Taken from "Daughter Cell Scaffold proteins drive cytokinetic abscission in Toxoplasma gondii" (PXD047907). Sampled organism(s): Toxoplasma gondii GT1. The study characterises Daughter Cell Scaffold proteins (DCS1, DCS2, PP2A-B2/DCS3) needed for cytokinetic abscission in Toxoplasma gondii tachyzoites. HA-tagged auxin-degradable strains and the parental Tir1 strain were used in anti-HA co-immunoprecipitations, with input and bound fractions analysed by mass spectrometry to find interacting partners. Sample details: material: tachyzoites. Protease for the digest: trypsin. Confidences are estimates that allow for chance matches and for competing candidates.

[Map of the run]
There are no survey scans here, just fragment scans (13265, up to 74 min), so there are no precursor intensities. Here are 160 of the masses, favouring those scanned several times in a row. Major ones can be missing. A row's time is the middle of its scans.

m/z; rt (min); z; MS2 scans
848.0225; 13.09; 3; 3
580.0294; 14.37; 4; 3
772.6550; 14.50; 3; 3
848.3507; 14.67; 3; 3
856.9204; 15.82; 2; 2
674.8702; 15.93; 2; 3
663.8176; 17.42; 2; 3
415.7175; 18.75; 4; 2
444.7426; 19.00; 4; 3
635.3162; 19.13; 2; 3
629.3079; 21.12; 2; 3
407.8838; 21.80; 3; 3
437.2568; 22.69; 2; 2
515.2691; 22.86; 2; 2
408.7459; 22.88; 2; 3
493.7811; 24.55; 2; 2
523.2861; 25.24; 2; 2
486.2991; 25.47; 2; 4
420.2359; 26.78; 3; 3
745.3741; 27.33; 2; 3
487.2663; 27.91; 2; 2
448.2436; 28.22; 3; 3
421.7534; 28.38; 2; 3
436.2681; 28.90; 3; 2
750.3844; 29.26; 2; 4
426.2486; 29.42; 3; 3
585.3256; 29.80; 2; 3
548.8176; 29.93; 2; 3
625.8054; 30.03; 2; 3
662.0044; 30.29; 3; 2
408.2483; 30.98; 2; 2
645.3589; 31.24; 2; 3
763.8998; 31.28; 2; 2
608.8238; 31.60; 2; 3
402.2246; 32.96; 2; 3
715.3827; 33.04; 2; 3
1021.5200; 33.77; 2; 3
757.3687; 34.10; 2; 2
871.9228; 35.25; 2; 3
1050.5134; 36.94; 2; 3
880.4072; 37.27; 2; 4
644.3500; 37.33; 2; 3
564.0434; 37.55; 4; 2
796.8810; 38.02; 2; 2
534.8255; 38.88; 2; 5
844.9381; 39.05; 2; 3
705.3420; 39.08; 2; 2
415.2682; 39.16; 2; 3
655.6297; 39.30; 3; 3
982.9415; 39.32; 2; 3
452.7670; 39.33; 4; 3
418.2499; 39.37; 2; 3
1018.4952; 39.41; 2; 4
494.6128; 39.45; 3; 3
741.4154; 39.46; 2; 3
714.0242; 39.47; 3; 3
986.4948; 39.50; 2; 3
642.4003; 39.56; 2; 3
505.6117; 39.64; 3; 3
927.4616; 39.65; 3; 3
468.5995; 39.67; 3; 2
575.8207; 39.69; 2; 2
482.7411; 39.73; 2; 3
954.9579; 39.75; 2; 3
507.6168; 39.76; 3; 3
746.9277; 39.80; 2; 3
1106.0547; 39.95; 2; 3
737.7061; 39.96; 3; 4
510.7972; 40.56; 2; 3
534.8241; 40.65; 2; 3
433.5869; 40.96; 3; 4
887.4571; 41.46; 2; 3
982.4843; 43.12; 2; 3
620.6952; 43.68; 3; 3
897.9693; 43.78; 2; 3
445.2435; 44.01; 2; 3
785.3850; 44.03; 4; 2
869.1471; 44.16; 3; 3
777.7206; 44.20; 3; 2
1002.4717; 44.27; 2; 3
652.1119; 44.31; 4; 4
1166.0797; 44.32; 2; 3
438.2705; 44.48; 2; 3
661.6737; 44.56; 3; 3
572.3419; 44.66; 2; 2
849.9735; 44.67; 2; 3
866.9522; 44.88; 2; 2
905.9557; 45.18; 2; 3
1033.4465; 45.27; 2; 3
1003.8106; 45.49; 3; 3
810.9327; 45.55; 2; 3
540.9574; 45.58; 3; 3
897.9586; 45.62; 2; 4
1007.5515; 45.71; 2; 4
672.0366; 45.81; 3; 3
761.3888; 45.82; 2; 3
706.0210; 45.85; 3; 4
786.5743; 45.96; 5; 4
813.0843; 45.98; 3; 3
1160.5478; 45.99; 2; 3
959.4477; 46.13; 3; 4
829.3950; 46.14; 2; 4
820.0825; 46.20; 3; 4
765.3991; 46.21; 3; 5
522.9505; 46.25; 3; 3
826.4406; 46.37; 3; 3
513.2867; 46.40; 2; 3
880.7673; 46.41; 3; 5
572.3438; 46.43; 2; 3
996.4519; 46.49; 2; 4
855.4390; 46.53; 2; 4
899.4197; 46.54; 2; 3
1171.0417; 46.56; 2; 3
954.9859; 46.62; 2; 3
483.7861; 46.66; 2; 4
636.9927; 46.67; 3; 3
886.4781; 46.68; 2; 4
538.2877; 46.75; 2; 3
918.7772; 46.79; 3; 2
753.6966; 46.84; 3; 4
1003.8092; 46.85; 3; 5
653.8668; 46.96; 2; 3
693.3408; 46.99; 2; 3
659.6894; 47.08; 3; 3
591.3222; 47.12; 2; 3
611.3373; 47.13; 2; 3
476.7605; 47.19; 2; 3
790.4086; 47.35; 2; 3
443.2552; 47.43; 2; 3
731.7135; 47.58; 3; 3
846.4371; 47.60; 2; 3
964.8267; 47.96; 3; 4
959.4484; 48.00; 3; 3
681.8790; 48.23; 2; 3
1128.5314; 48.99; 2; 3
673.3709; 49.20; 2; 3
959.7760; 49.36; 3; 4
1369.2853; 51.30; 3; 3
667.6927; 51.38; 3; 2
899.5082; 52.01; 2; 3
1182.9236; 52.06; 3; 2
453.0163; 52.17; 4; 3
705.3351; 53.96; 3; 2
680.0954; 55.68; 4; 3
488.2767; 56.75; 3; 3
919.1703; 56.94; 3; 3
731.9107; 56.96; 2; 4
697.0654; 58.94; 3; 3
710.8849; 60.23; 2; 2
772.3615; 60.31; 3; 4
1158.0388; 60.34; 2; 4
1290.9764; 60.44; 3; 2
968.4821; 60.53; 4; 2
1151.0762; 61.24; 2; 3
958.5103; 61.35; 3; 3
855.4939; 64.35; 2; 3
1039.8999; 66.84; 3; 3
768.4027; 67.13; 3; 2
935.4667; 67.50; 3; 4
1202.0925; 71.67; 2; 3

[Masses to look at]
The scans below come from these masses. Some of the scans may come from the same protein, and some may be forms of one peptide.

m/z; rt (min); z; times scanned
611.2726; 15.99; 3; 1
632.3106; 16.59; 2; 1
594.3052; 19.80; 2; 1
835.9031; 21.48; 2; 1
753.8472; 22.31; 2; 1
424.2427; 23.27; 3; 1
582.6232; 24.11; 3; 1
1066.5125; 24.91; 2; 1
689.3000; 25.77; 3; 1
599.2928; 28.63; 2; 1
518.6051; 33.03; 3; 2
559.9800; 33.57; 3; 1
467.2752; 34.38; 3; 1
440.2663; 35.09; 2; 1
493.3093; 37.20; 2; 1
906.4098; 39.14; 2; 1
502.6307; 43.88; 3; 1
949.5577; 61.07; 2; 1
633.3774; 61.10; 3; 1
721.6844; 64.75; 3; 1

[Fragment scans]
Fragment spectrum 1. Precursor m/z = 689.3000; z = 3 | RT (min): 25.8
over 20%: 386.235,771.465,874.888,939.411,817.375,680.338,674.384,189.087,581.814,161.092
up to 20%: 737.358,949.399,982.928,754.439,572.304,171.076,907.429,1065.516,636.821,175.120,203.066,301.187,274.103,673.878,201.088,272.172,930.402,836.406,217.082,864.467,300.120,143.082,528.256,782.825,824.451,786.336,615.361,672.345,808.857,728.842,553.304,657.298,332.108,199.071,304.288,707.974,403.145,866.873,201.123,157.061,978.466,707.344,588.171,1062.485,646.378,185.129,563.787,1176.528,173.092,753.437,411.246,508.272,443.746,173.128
First choice: TSEDC(+57.02)NSEQEDPFVRPR
Match probability: 99%
Ion assignments: 161.09 = a2+; 171.08 = b2-H2O+; 175.12 = y1+; 189.09 = b2+; 199.07 = internal-SE-H2O; 217.08 = internal-SE; 272.17 = y2+; 300.12 = b3-H2O+; 332.11 = internal-SED; 386.24 = y6++; 411.25 = y3-NH3+; 443.75 = y7++; 508.27 = y8++; 563.79 = y9-NH3++; 572.30 = y9++; 636.82 = y10++; 680.34 = y11++; 728.84 = y12-NH3++; 737.36 = y12++; 754.44 = y6-NH3+; 771.47 = y6+; 808.86 = y13-NH3++; 817.38 = y13++; 874.89 = y14++; 930.40 = y15-H2O++; 939.41 = y15++; 982.93 = y16++

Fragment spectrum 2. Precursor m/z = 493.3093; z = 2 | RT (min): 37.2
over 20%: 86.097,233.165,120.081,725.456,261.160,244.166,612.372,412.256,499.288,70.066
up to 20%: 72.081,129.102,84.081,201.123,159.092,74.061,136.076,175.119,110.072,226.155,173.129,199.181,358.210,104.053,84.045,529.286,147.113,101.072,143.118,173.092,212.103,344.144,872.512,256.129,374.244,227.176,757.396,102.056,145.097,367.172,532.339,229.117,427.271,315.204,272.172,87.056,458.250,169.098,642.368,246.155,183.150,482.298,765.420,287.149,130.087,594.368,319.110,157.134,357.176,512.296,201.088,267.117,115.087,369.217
First choice: LFILSPAPK
Match probability: 99%
Ion assignments: 70.07 = imm. P; 84.08 = imm. K-NH3; 86.10 = imm. L/I; 120.08 = imm. F; 129.10 = y1-H2O+; 130.09 = y1-NH3+; 147.11 = y1+; 169.10 = internal-PA; 173.13 = internal-LS-CO; 199.18 = internal-IL-CO; 201.12 = internal-LS; 226.16 = y2-H2O+; 227.18 = internal-IL; 233.17 = a2+; 244.17 = y2+; 256.13 = internal-SPA; 261.16 = b2+; 315.20 = y3+; 374.24 = b3+; 412.26 = y4+; 499.29 = y5+; 612.37 = y6+; 725.46 = y7+

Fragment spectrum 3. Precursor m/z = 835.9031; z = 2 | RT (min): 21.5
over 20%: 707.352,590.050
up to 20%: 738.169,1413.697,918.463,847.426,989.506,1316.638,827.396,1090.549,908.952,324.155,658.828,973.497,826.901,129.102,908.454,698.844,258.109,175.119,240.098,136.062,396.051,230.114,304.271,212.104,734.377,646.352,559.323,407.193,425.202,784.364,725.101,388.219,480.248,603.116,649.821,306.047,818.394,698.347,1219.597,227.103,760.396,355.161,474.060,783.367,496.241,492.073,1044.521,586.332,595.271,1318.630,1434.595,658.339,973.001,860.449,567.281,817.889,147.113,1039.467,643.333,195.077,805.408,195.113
First choice: QEPPETAASNSPSVTR
Match probability: 99%
Ion assignments: 175.12 = y1+; 195.11 = internal-PP; 227.10 = internal-EP; 230.11 = a2+; 240.10 = b2-H2O+; 258.11 = b2+; 324.16 = internal-EPP; 355.16 = b3+; 425.20 = internal-PPET; 496.24 = internal-PPETA; 559.32 = y5+; 567.28 = internal-PPETAA; 646.35 = y6+; 649.82 = y13-H2O++; 658.83 = y13++; 698.35 = y14-H2O++; 698.84 = y14-NH3++; 707.35 = y14++; 760.40 = y7+; 826.90 = parent-H2O++; 827.40 = parent-NH3++; 847.43 = y8+; 918.46 = y9+; 989.51 = y10+; 1090.55 = y11+; 1219.60 = y12+; 1316.64 = y13+; 1413.70 = y14+

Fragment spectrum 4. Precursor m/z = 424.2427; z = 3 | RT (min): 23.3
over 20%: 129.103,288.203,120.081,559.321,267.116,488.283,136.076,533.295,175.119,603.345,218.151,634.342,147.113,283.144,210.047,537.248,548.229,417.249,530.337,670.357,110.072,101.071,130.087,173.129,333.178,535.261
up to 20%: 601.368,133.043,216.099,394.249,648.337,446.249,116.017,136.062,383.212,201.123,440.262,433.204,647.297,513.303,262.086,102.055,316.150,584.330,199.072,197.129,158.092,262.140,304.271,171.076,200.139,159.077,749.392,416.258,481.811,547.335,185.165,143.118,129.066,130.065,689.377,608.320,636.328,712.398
First choice: LKGVDAQAAELR
Match probability: 99%
Ion assignments: 101.07 = imm. Q; 102.06 = imm. E; 158.09 = y1-NH3+; 175.12 = y1+; 288.20 = y2+; 417.25 = y3+; 488.28 = y4+; 513.30 = b5+; 559.32 = y5+; 670.36 = y6-NH3+; 712.40 = b7+
Probably co-isolated: KFTC(+57.02)VTSLDAK, charge 3, m/z 423.89; its peaks: 147.11 = y1+; 218.15 = y2+; 333.18 = y3+; 533.30 = y5+; 537.25 = b4+; 634.34 = y6+

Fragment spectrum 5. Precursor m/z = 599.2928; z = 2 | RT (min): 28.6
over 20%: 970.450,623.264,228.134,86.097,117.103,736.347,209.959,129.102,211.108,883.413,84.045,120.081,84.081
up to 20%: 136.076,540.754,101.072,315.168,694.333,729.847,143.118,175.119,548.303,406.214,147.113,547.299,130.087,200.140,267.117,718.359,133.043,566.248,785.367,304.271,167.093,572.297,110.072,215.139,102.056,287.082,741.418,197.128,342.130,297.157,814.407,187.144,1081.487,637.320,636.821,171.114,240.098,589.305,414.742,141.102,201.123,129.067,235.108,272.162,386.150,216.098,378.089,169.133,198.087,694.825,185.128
First choice: VQSFIGC(+57.02)C(+57.02)VK
Match probability: 99%
Ion assignments: 84.05 = imm. Q-NH3; 84.08 = imm. K-NH3; 86.10 = imm. L/I; 101.07 = imm. Q; 120.08 = imm. F; 129.10 = y1-H2O+; 130.09 = y1-NH3+; 133.04 = imm. C(cam); 143.12 = internal-IG-CO; 147.11 = y1+; 171.11 = internal-IG; 198.09 = internal-QS-H2O; 200.14 = a2+; 211.11 = b2-NH3+; 216.10 = internal-QS; 228.13 = b2+; 235.11 = internal-SF; 297.16 = b3-H2O+; 315.17 = b3+; 378.09 = internal-GC(+57.02)C(+57.02); 406.21 = y3+; 540.75 = y9-H2O++; 566.25 = y4+; 623.26 = y5+; 736.35 = y6+; 883.41 = y7+; 970.45 = y8+; 1081.49 = y9-NH3+

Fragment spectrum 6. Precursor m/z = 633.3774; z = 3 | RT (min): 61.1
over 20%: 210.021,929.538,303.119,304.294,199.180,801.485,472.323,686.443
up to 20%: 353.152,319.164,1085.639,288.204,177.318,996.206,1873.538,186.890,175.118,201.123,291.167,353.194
First choice: LLAFSPLAGVQDTLALIR
Match probability: 90%
Ion assignments: 175.12 = y1+; 199.18 = a2+; 288.20 = y2+; 472.32 = y4+; 686.44 = y6+; 801.49 = y7+; 929.54 = y8+; 1085.64 = y10+

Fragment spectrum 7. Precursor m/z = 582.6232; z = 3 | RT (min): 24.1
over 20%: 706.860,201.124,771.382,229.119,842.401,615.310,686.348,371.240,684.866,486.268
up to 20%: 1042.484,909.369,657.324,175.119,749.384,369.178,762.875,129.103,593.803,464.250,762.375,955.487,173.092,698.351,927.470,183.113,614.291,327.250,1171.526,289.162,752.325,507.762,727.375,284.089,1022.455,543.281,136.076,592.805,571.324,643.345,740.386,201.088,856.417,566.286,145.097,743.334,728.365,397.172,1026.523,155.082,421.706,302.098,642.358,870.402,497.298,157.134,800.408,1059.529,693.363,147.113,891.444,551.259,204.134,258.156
First choice: no peptide assigned

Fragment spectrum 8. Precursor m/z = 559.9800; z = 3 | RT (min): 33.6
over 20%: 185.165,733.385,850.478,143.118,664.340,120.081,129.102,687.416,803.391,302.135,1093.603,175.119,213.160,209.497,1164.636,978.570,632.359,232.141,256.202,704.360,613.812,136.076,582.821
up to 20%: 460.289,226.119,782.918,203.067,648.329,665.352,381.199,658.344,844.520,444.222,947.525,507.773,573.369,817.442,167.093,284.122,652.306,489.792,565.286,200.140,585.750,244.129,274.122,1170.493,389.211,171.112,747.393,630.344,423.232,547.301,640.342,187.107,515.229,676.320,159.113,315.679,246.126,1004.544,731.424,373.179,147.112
First choice: IVSDVADKYNLSVVR
Match probability: 99%
Ion assignments: 136.08 = imm. Y; 143.12 = internal-VA-CO; 159.11 = internal-VS-CO; 171.11 = internal-VA; 175.12 = y1+; 185.17 = a2+; 187.11 = internal-VS; 203.07 = internal-SD; 213.16 = b2+; 244.13 = internal-DK; 284.12 = internal-VSD-H2O; 302.14 = internal-VSD; 460.29 = y4+; 489.79 = y8++; 547.30 = y9++; 573.37 = y5+; 582.82 = y10++; 632.36 = y11++; 687.42 = y6+; 733.39 = y13++; 782.92 = y14++; 850.48 = y7+; 978.57 = y8+; 1093.60 = y9+; 1164.64 = y10+

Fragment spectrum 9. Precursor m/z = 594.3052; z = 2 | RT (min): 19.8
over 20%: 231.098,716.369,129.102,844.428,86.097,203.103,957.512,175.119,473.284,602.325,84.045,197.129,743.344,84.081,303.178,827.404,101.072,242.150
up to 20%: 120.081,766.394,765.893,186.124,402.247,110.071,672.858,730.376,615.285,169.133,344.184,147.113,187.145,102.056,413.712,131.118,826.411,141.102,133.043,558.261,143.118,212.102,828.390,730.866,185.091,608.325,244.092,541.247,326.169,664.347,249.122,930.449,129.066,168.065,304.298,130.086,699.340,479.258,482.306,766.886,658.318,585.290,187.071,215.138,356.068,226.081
First choice: TELQNEAVQR
Match probability: 99%
Ion assignments: 84.05 = imm. E-H2O; 86.10 = imm. L/I; 101.07 = imm. Q; 102.06 = imm. E; 175.12 = y1+; 203.10 = a2+; 226.08 = internal-NE-H2O; 231.10 = b2+; 242.15 = internal-LQ; 244.09 = internal-NE; 303.18 = y2+; 326.17 = b3-H2O+; 344.18 = b3+; 402.25 = y3+; 413.71 = y7-H2O++; 473.28 = y4+; 479.26 = y8++; 602.33 = y5+; 699.34 = y6-NH3+; 716.37 = y6+; 826.41 = y7-H2O+; 827.40 = y7-NH3+; 844.43 = y7+; 957.51 = y8+

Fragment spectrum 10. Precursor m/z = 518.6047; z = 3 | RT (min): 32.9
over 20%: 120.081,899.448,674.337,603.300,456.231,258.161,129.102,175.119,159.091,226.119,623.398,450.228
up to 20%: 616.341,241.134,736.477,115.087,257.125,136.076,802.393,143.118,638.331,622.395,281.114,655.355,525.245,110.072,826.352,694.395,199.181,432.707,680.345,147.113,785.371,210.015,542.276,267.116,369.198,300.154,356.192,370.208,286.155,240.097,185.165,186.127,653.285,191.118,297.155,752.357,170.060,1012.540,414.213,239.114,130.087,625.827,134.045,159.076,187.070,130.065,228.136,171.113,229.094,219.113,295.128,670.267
First choice: WVQQLPQAFSGHR
Match probability: 99%
Ion assignments: 110.07 = imm. H; 120.08 = imm. F; 159.09 = imm. W; 175.12 = y1+; 191.12 = internal-AF-CO; 219.11 = internal-AF; 226.12 = internal-PQ; 228.14 = internal-VQ; 257.13 = internal-QQ; 258.16 = a2+; 286.16 = b2+; 297.16 = internal-PQA; 356.19 = internal-VQQ; 369.20 = y3+; 370.21 = internal-QQL; 414.21 = b3+; 450.23 = y8++; 456.23 = y4+; 525.25 = b4-NH3+; 542.28 = b4+; 603.30 = y5+; 625.83 = y11-H2O++; 638.33 = b5-NH3+; 655.36 = b5+; 674.34 = y6+; 785.37 = y7-NH3+; 802.39 = y7+; 899.45 = y8+; 1012.54 = y9+

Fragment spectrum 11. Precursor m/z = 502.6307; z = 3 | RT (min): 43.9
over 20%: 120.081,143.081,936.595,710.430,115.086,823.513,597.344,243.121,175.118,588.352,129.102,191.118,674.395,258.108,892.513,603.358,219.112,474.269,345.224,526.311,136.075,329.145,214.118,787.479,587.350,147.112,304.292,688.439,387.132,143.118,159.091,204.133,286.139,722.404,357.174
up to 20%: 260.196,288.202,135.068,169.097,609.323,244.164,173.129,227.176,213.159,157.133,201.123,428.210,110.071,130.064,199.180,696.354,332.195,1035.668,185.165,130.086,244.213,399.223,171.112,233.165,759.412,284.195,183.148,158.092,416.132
First choice: AAAADAVLLLATHLR
Match probability: 99%
Ion assignments: 110.07 = imm. H; 115.09 = a2+; 143.08 = b2+; 158.09 = y1-NH3+; 175.12 = y1+; 214.12 = b3+; 258.11 = internal-AAD; 284.20 = internal-AVL; 286.14 = internal-DAV; 288.20 = y2+; 329.15 = internal-AAAD; 357.17 = internal-ADAV; 399.22 = internal-DAVL; 526.31 = y4+; 597.34 = y5+; 710.43 = y6+; 823.51 = y7+; 936.60 = y8+; 1035.67 = y9+

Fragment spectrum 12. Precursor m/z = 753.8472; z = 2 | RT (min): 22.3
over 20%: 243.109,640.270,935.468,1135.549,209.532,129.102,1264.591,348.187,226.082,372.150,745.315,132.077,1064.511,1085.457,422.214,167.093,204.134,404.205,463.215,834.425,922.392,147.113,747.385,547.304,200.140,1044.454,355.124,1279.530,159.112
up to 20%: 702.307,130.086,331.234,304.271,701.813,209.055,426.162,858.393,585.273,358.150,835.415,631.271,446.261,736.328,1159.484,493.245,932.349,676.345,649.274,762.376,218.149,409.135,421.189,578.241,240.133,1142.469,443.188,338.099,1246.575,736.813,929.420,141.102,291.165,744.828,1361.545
First choice: NQEAETSAETDLAK
Match probability: 99%
Ion assignments: 129.10 = y1-H2O+; 130.09 = y1-NH3+; 147.11 = y1+; 200.14 = y2-H2O+; 218.15 = y2+; 226.08 = b2-NH3+; 243.11 = b2+; 331.23 = y3+; 355.12 = b3-NH3+; 372.15 = b3+; 426.16 = b4-NH3+; 443.19 = b4+; 446.26 = y4+; 547.30 = y5+; 676.35 = y6+; 747.39 = y7+; 834.43 = y8+; 935.47 = y9+; 1064.51 = y10+; 1135.55 = y11+; 1246.58 = y12-H2O+; 1264.59 = y12+

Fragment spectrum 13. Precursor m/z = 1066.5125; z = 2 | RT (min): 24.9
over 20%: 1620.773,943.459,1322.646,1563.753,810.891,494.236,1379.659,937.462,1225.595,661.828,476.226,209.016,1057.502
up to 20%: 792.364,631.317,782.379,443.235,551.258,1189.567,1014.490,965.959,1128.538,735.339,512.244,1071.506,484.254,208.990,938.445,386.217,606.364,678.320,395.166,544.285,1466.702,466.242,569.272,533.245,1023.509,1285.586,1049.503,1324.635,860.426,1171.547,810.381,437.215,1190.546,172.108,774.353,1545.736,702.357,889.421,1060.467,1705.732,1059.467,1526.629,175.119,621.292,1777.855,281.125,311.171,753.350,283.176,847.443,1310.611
First choice: GGSGPGVGPSGPPGGAPGSASTGPGGR
Match probability: 99%
Ion assignments: 175.12 = y1+; 311.17 = internal-GPGV; 386.22 = y4+; 395.17 = b6-H2O+; 437.22 = internal-PGGAPG; 443.24 = y5+; 484.25 = a7+; 494.24 = b7-H2O+; 512.24 = b7+; 544.29 = y6+; 551.26 = b8-H2O+; 569.27 = b8+; 631.32 = y7+; 661.83 = y16++; 702.36 = y8+; 735.34 = b10-H2O+; 753.35 = b10+; 782.38 = y19++; 792.36 = b11-H2O+; 810.38 = b11+; 810.89 = y20++; 860.43 = y21++; 889.42 = b12-H2O+; 937.46 = y23++; 943.46 = y11+; 1014.49 = y12+; 1057.50 = parent-H2O++; 1071.51 = y13+; 1128.54 = y14+; 1171.55 = b16-H2O+; 1189.57 = b16+; 1225.60 = y15+; 1322.65 = y16+; 1379.66 = y17+; 1466.70 = y18+; 1545.74 = y19-H2O+; 1563.75 = y19+; 1620.77 = y20+

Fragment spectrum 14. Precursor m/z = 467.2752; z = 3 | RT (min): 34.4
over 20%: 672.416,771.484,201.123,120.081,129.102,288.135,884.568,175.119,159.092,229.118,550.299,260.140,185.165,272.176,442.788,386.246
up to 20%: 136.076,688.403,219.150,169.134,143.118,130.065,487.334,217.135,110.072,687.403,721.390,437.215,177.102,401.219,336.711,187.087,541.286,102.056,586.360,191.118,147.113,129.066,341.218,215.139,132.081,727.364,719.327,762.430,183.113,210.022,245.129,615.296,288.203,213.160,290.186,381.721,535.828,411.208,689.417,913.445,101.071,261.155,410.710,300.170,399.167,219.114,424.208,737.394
First choice: VETWIVGQALKR
Match probability: 99%
Ion assignments: 101.07 = imm. Q; 102.06 = imm. E; 159.09 = imm. W; 175.12 = y1+; 201.12 = a2+; 229.12 = b2+; 336.71 = y6++; 386.25 = y7++; 401.22 = internal-TWI; 442.79 = y8++; 487.33 = y4+; 535.83 = y9++; 672.42 = y6+; 771.48 = y7+; 884.57 = y8+

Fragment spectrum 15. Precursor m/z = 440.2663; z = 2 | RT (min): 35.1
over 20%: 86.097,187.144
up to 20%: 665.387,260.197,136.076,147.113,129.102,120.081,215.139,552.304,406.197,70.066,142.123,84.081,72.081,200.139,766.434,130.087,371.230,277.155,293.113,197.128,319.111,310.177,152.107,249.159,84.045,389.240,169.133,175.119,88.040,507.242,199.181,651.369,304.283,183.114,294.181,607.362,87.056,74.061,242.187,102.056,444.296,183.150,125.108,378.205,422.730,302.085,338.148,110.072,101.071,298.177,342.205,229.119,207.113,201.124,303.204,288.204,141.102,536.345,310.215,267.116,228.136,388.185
First choice: LTLYELK
Match probability: 99%
Ion assignments: 74.06 = imm. T; 84.05 = imm. E-H2O; 84.08 = imm. K-NH3; 86.10 = imm. L/I; 102.06 = imm. E; 129.10 = y1-H2O+; 130.09 = y1-NH3+; 136.08 = imm. Y; 147.11 = y1+; 187.14 = a2+; 197.13 = b2-H2O+; 215.14 = b2+; 242.19 = y2-H2O+; 249.16 = internal-LY-CO; 260.20 = y2+; 277.16 = internal-LY; 293.11 = internal-YE; 310.22 = b3-H2O+; 371.23 = y3-H2O+; 378.21 = internal-TLY; 388.19 = internal-LYE-H2O; 389.24 = y3+; 406.20 = internal-LYE; 507.24 = internal-TLYE; 552.30 = y4+; 665.39 = y5+; 766.43 = y6+

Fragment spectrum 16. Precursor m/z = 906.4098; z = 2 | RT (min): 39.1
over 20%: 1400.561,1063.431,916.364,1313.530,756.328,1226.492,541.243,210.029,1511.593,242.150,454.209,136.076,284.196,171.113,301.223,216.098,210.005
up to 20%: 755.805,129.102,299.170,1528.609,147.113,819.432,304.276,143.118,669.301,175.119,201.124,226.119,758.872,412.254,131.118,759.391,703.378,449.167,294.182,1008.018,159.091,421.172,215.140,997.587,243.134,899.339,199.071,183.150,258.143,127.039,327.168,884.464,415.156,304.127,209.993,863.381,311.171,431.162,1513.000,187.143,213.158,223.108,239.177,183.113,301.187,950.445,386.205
First choice: LGIQSSYFC(+57.02)SQSC(+57.02)FK
Match probability: 99%
Ion assignments: 129.10 = y1-H2O+; 136.08 = imm. Y; 143.12 = a2+; 147.11 = y1+; 171.11 = b2+; 216.10 = internal-QS; 242.15 = internal-IQ; 284.20 = b3+; 294.18 = y2+; 299.17 = internal-GIQ; 386.21 = internal-GIQS; 412.25 = b4+; 454.21 = y3+; 541.24 = y4+; 669.30 = y5+; 755.81 = y12-H2O++; 756.33 = y6+; 899.34 = y7-NH3+; 916.36 = y7+; 1063.43 = y8+; 1226.49 = y9+; 1313.53 = y10+; 1400.56 = y11+; 1511.59 = y12-NH3+; 1528.61 = y12+

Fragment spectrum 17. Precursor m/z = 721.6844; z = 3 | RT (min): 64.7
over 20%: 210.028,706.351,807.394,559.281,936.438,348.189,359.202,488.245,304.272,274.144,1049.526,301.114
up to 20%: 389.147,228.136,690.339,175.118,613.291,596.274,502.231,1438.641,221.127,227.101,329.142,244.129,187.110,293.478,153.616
First choice: GDQVNVIC(+57.02)DILETFAESPR
Match probability: 99%
Ion assignments: 175.12 = y1+; 301.11 = b3+; 359.20 = y3+; 389.15 = internal-IC(+57.02)D; 488.25 = y4+; 502.23 = internal-IC(+57.02)DI; 559.28 = y5+; 613.29 = b6+; 706.35 = y6+; 807.39 = y7+; 936.44 = y8+; 1049.53 = y9+

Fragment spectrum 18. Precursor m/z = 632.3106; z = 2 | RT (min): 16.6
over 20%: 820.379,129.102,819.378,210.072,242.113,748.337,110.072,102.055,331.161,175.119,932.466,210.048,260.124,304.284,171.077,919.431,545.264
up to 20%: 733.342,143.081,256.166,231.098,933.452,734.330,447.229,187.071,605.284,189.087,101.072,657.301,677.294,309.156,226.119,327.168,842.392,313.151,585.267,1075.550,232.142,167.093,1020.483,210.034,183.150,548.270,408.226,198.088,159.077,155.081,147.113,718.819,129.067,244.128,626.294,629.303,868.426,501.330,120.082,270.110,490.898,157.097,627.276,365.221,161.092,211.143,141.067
First choice: GVSTVSQGC(+57.02)AAAR
Match probability: 99%
Ion assignments: 101.07 = imm. Q; 129.10 = a2+; 157.10 = b2+; 175.12 = y1+; 226.12 = b3-H2O+; 244.13 = b3+; 327.17 = b4-H2O+; 545.26 = y11-H2O++; 548.27 = y5+; 605.28 = y6+; 733.34 = y7+; 820.38 = y8+; 919.43 = y9+; 1020.48 = y10+
Probably co-isolated: STAALAANC(+57.02)NAAK, charge 2, m/z 631.81; its peaks: 147.11 = y1+; 189.09 = b2+; 260.12 = b3+; 331.16 = b4+; 748.34 = y7+; 819.38 = y8+; 932.47 = y9+

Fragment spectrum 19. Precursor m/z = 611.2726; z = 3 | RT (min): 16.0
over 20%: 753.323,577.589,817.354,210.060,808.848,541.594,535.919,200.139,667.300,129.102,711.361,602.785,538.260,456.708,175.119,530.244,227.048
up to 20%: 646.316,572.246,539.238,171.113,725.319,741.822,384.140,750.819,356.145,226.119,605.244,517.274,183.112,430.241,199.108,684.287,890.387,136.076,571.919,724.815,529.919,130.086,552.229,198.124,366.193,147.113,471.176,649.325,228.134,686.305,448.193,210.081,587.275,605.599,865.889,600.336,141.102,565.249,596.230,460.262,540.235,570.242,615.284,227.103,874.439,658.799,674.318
First choice: TPQGDEEGGTEVGDRER
Match probability: 99%
Ion assignments: 171.11 = a2+; 175.12 = y1+; 199.11 = b2+; 366.19 = y6++; 460.26 = y3+; 538.26 = y10++; 577.59 = y16+++; 602.79 = y11++; 605.60 = parent-NH3+++; 615.28 = y5-NH3+; 667.30 = y12++; 724.82 = y13++; 725.32 = y13++ isotope; 753.32 = y14++; 808.85 = y15-NH3++; 817.35 = y15++; 865.89 = y16++

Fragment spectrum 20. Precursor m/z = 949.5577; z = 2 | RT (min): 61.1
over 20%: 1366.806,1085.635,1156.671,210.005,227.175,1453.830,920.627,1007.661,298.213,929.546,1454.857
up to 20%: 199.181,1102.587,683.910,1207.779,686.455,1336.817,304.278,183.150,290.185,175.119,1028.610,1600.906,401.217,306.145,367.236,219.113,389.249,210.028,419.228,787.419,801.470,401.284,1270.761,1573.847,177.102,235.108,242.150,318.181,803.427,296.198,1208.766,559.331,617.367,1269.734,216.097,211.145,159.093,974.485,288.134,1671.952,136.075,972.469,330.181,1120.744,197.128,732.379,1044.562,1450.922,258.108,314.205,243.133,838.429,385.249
The same neutral mass as scan 6, in a different charge state and at about the same time. Recurring here: scan 6's y1+, y6+, y7+, y8+ and y10+.
First choice: LLAFSPLAGVQDTLALIR
Match probability: 99%
Ion assignments: 175.12 = y1+; 183.15 = internal-PL-CO; 199.18 = a2+; 211.15 = internal-PL; 219.11 = internal-AF; 227.18 = b2+; 235.11 = internal-FS; 242.15 = internal-LAG; 288.13 = internal-AFS-H2O; 298.21 = b3+; 306.15 = internal-AFS; 401.28 = y3+; 419.23 = internal-LAFS; 683.91 = y13++; 686.46 = y6+; 801.47 = y7+; 929.55 = y8+; 1028.61 = y9+; 1085.64 = y10+; 1156.67 = y11+; 1269.73 = y12+; 1366.81 = y13+; 1453.83 = y14+; 1600.91 = y15+; 1671.95 = y16+

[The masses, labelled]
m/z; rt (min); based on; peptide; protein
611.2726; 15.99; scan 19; TPQGDEEGGTEVGDRER; HEAT repeat-containing protein (S7W0F3)
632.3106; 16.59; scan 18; GVSTVSQGC(+57.02)AAAR; Myosin J (S7WF44)
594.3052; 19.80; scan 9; TELQNEAVQR; Phosphotransferase enzyme family protein (A0A125YIW2)
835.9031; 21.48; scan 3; QEPPETAASNSPSVTR; Phosphotransferase enzyme family protein (A0A125YIW2)
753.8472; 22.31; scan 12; NQEAETSAETDLAK; Methionine aminopeptidase (S7W953)
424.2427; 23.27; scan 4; LKGVDAQAAELR; Mediator complex subunit MED11 (A0A125YY51)
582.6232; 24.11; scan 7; no label; -
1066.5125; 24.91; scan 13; GGSGPGVGPSGPPGGAPGSASTGPGGR; Splicing factor 3B subunit 4 (S7UWB1)
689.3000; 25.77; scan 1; TSEDC(+57.02)NSEQEDPFVRPR; Phosphotransferase enzyme family protein (A0A125YIW2)
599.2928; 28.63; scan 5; VQSFIGC(+57.02)C(+57.02)VK; Phosphotransferase enzyme family protein (A0A125YIW2)
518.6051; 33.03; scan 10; WVQQLPQAFSGHR; Phosphotransferase enzyme family protein (A0A125YIW2)
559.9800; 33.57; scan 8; IVSDVADKYNLSVVR; Methionine aminopeptidase (S7W953)
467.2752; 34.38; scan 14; VETWIVGQALKR; Phosphotransferase enzyme family protein (A0A125YIW2)
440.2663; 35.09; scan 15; LTLYELK; Phosphotransferase enzyme family protein (A0A125YIW2)
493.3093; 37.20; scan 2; LFILSPAPK; Mediator complex subunit MED11 (A0A125YY51)
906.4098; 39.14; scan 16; LGIQSSYFC(+57.02)SQSC(+57.02)FK; Methionine aminopeptidase (S7W953)
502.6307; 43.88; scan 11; AAAADAVLLLATHLR; HEAT repeat-containing protein (S7W0F3)
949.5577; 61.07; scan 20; LLAFSPLAGVQDTLALIR; Myosin J (S7WF44)
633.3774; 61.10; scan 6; LLAFSPLAGVQDTLALIR; Myosin J (S7WF44)
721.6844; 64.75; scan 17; GDQVNVIC(+57.02)DILETFAESPR; HEAT repeat-containing protein (S7W0F3)

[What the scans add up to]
- Scans 1, 3, 5, 9, 10, 14 and 15: 7 peptides of Phosphotransferase enzyme family protein (TGGT1_320630, A0A125YIW2). These scans cover residues 115-124, 191-206, 259-280, 310-339 and 610-616 of its 630 residues.
- Scans 2 and 4: 2 peptides of Mediator complex subunit MED11 (TGGT1_254520, A0A125YY51). These scans cover residues 78-86 and 116-127 of its 153 residues.
- Scans 6, 18 and 20: 2 peptides of Myosin J (TGGT1_257470, S7WF44). These scans cover residues 799-811 and 2488-2505 of its 2532 residues.
- Scans 8, 12 and 16: 3 peptides of Methionine aminopeptidase (TGGT1_248850, S7W953). These scans cover residues 39-53, 73-86 and 300-314 of its 416 residues.
- Scans 11, 17 and 19: 3 peptides of HEAT repeat-containing protein (TGGT1_220910, S7W0F3). These scans cover residues 227-241, 1113-1129 and 1141-1159 of its 1769 residues.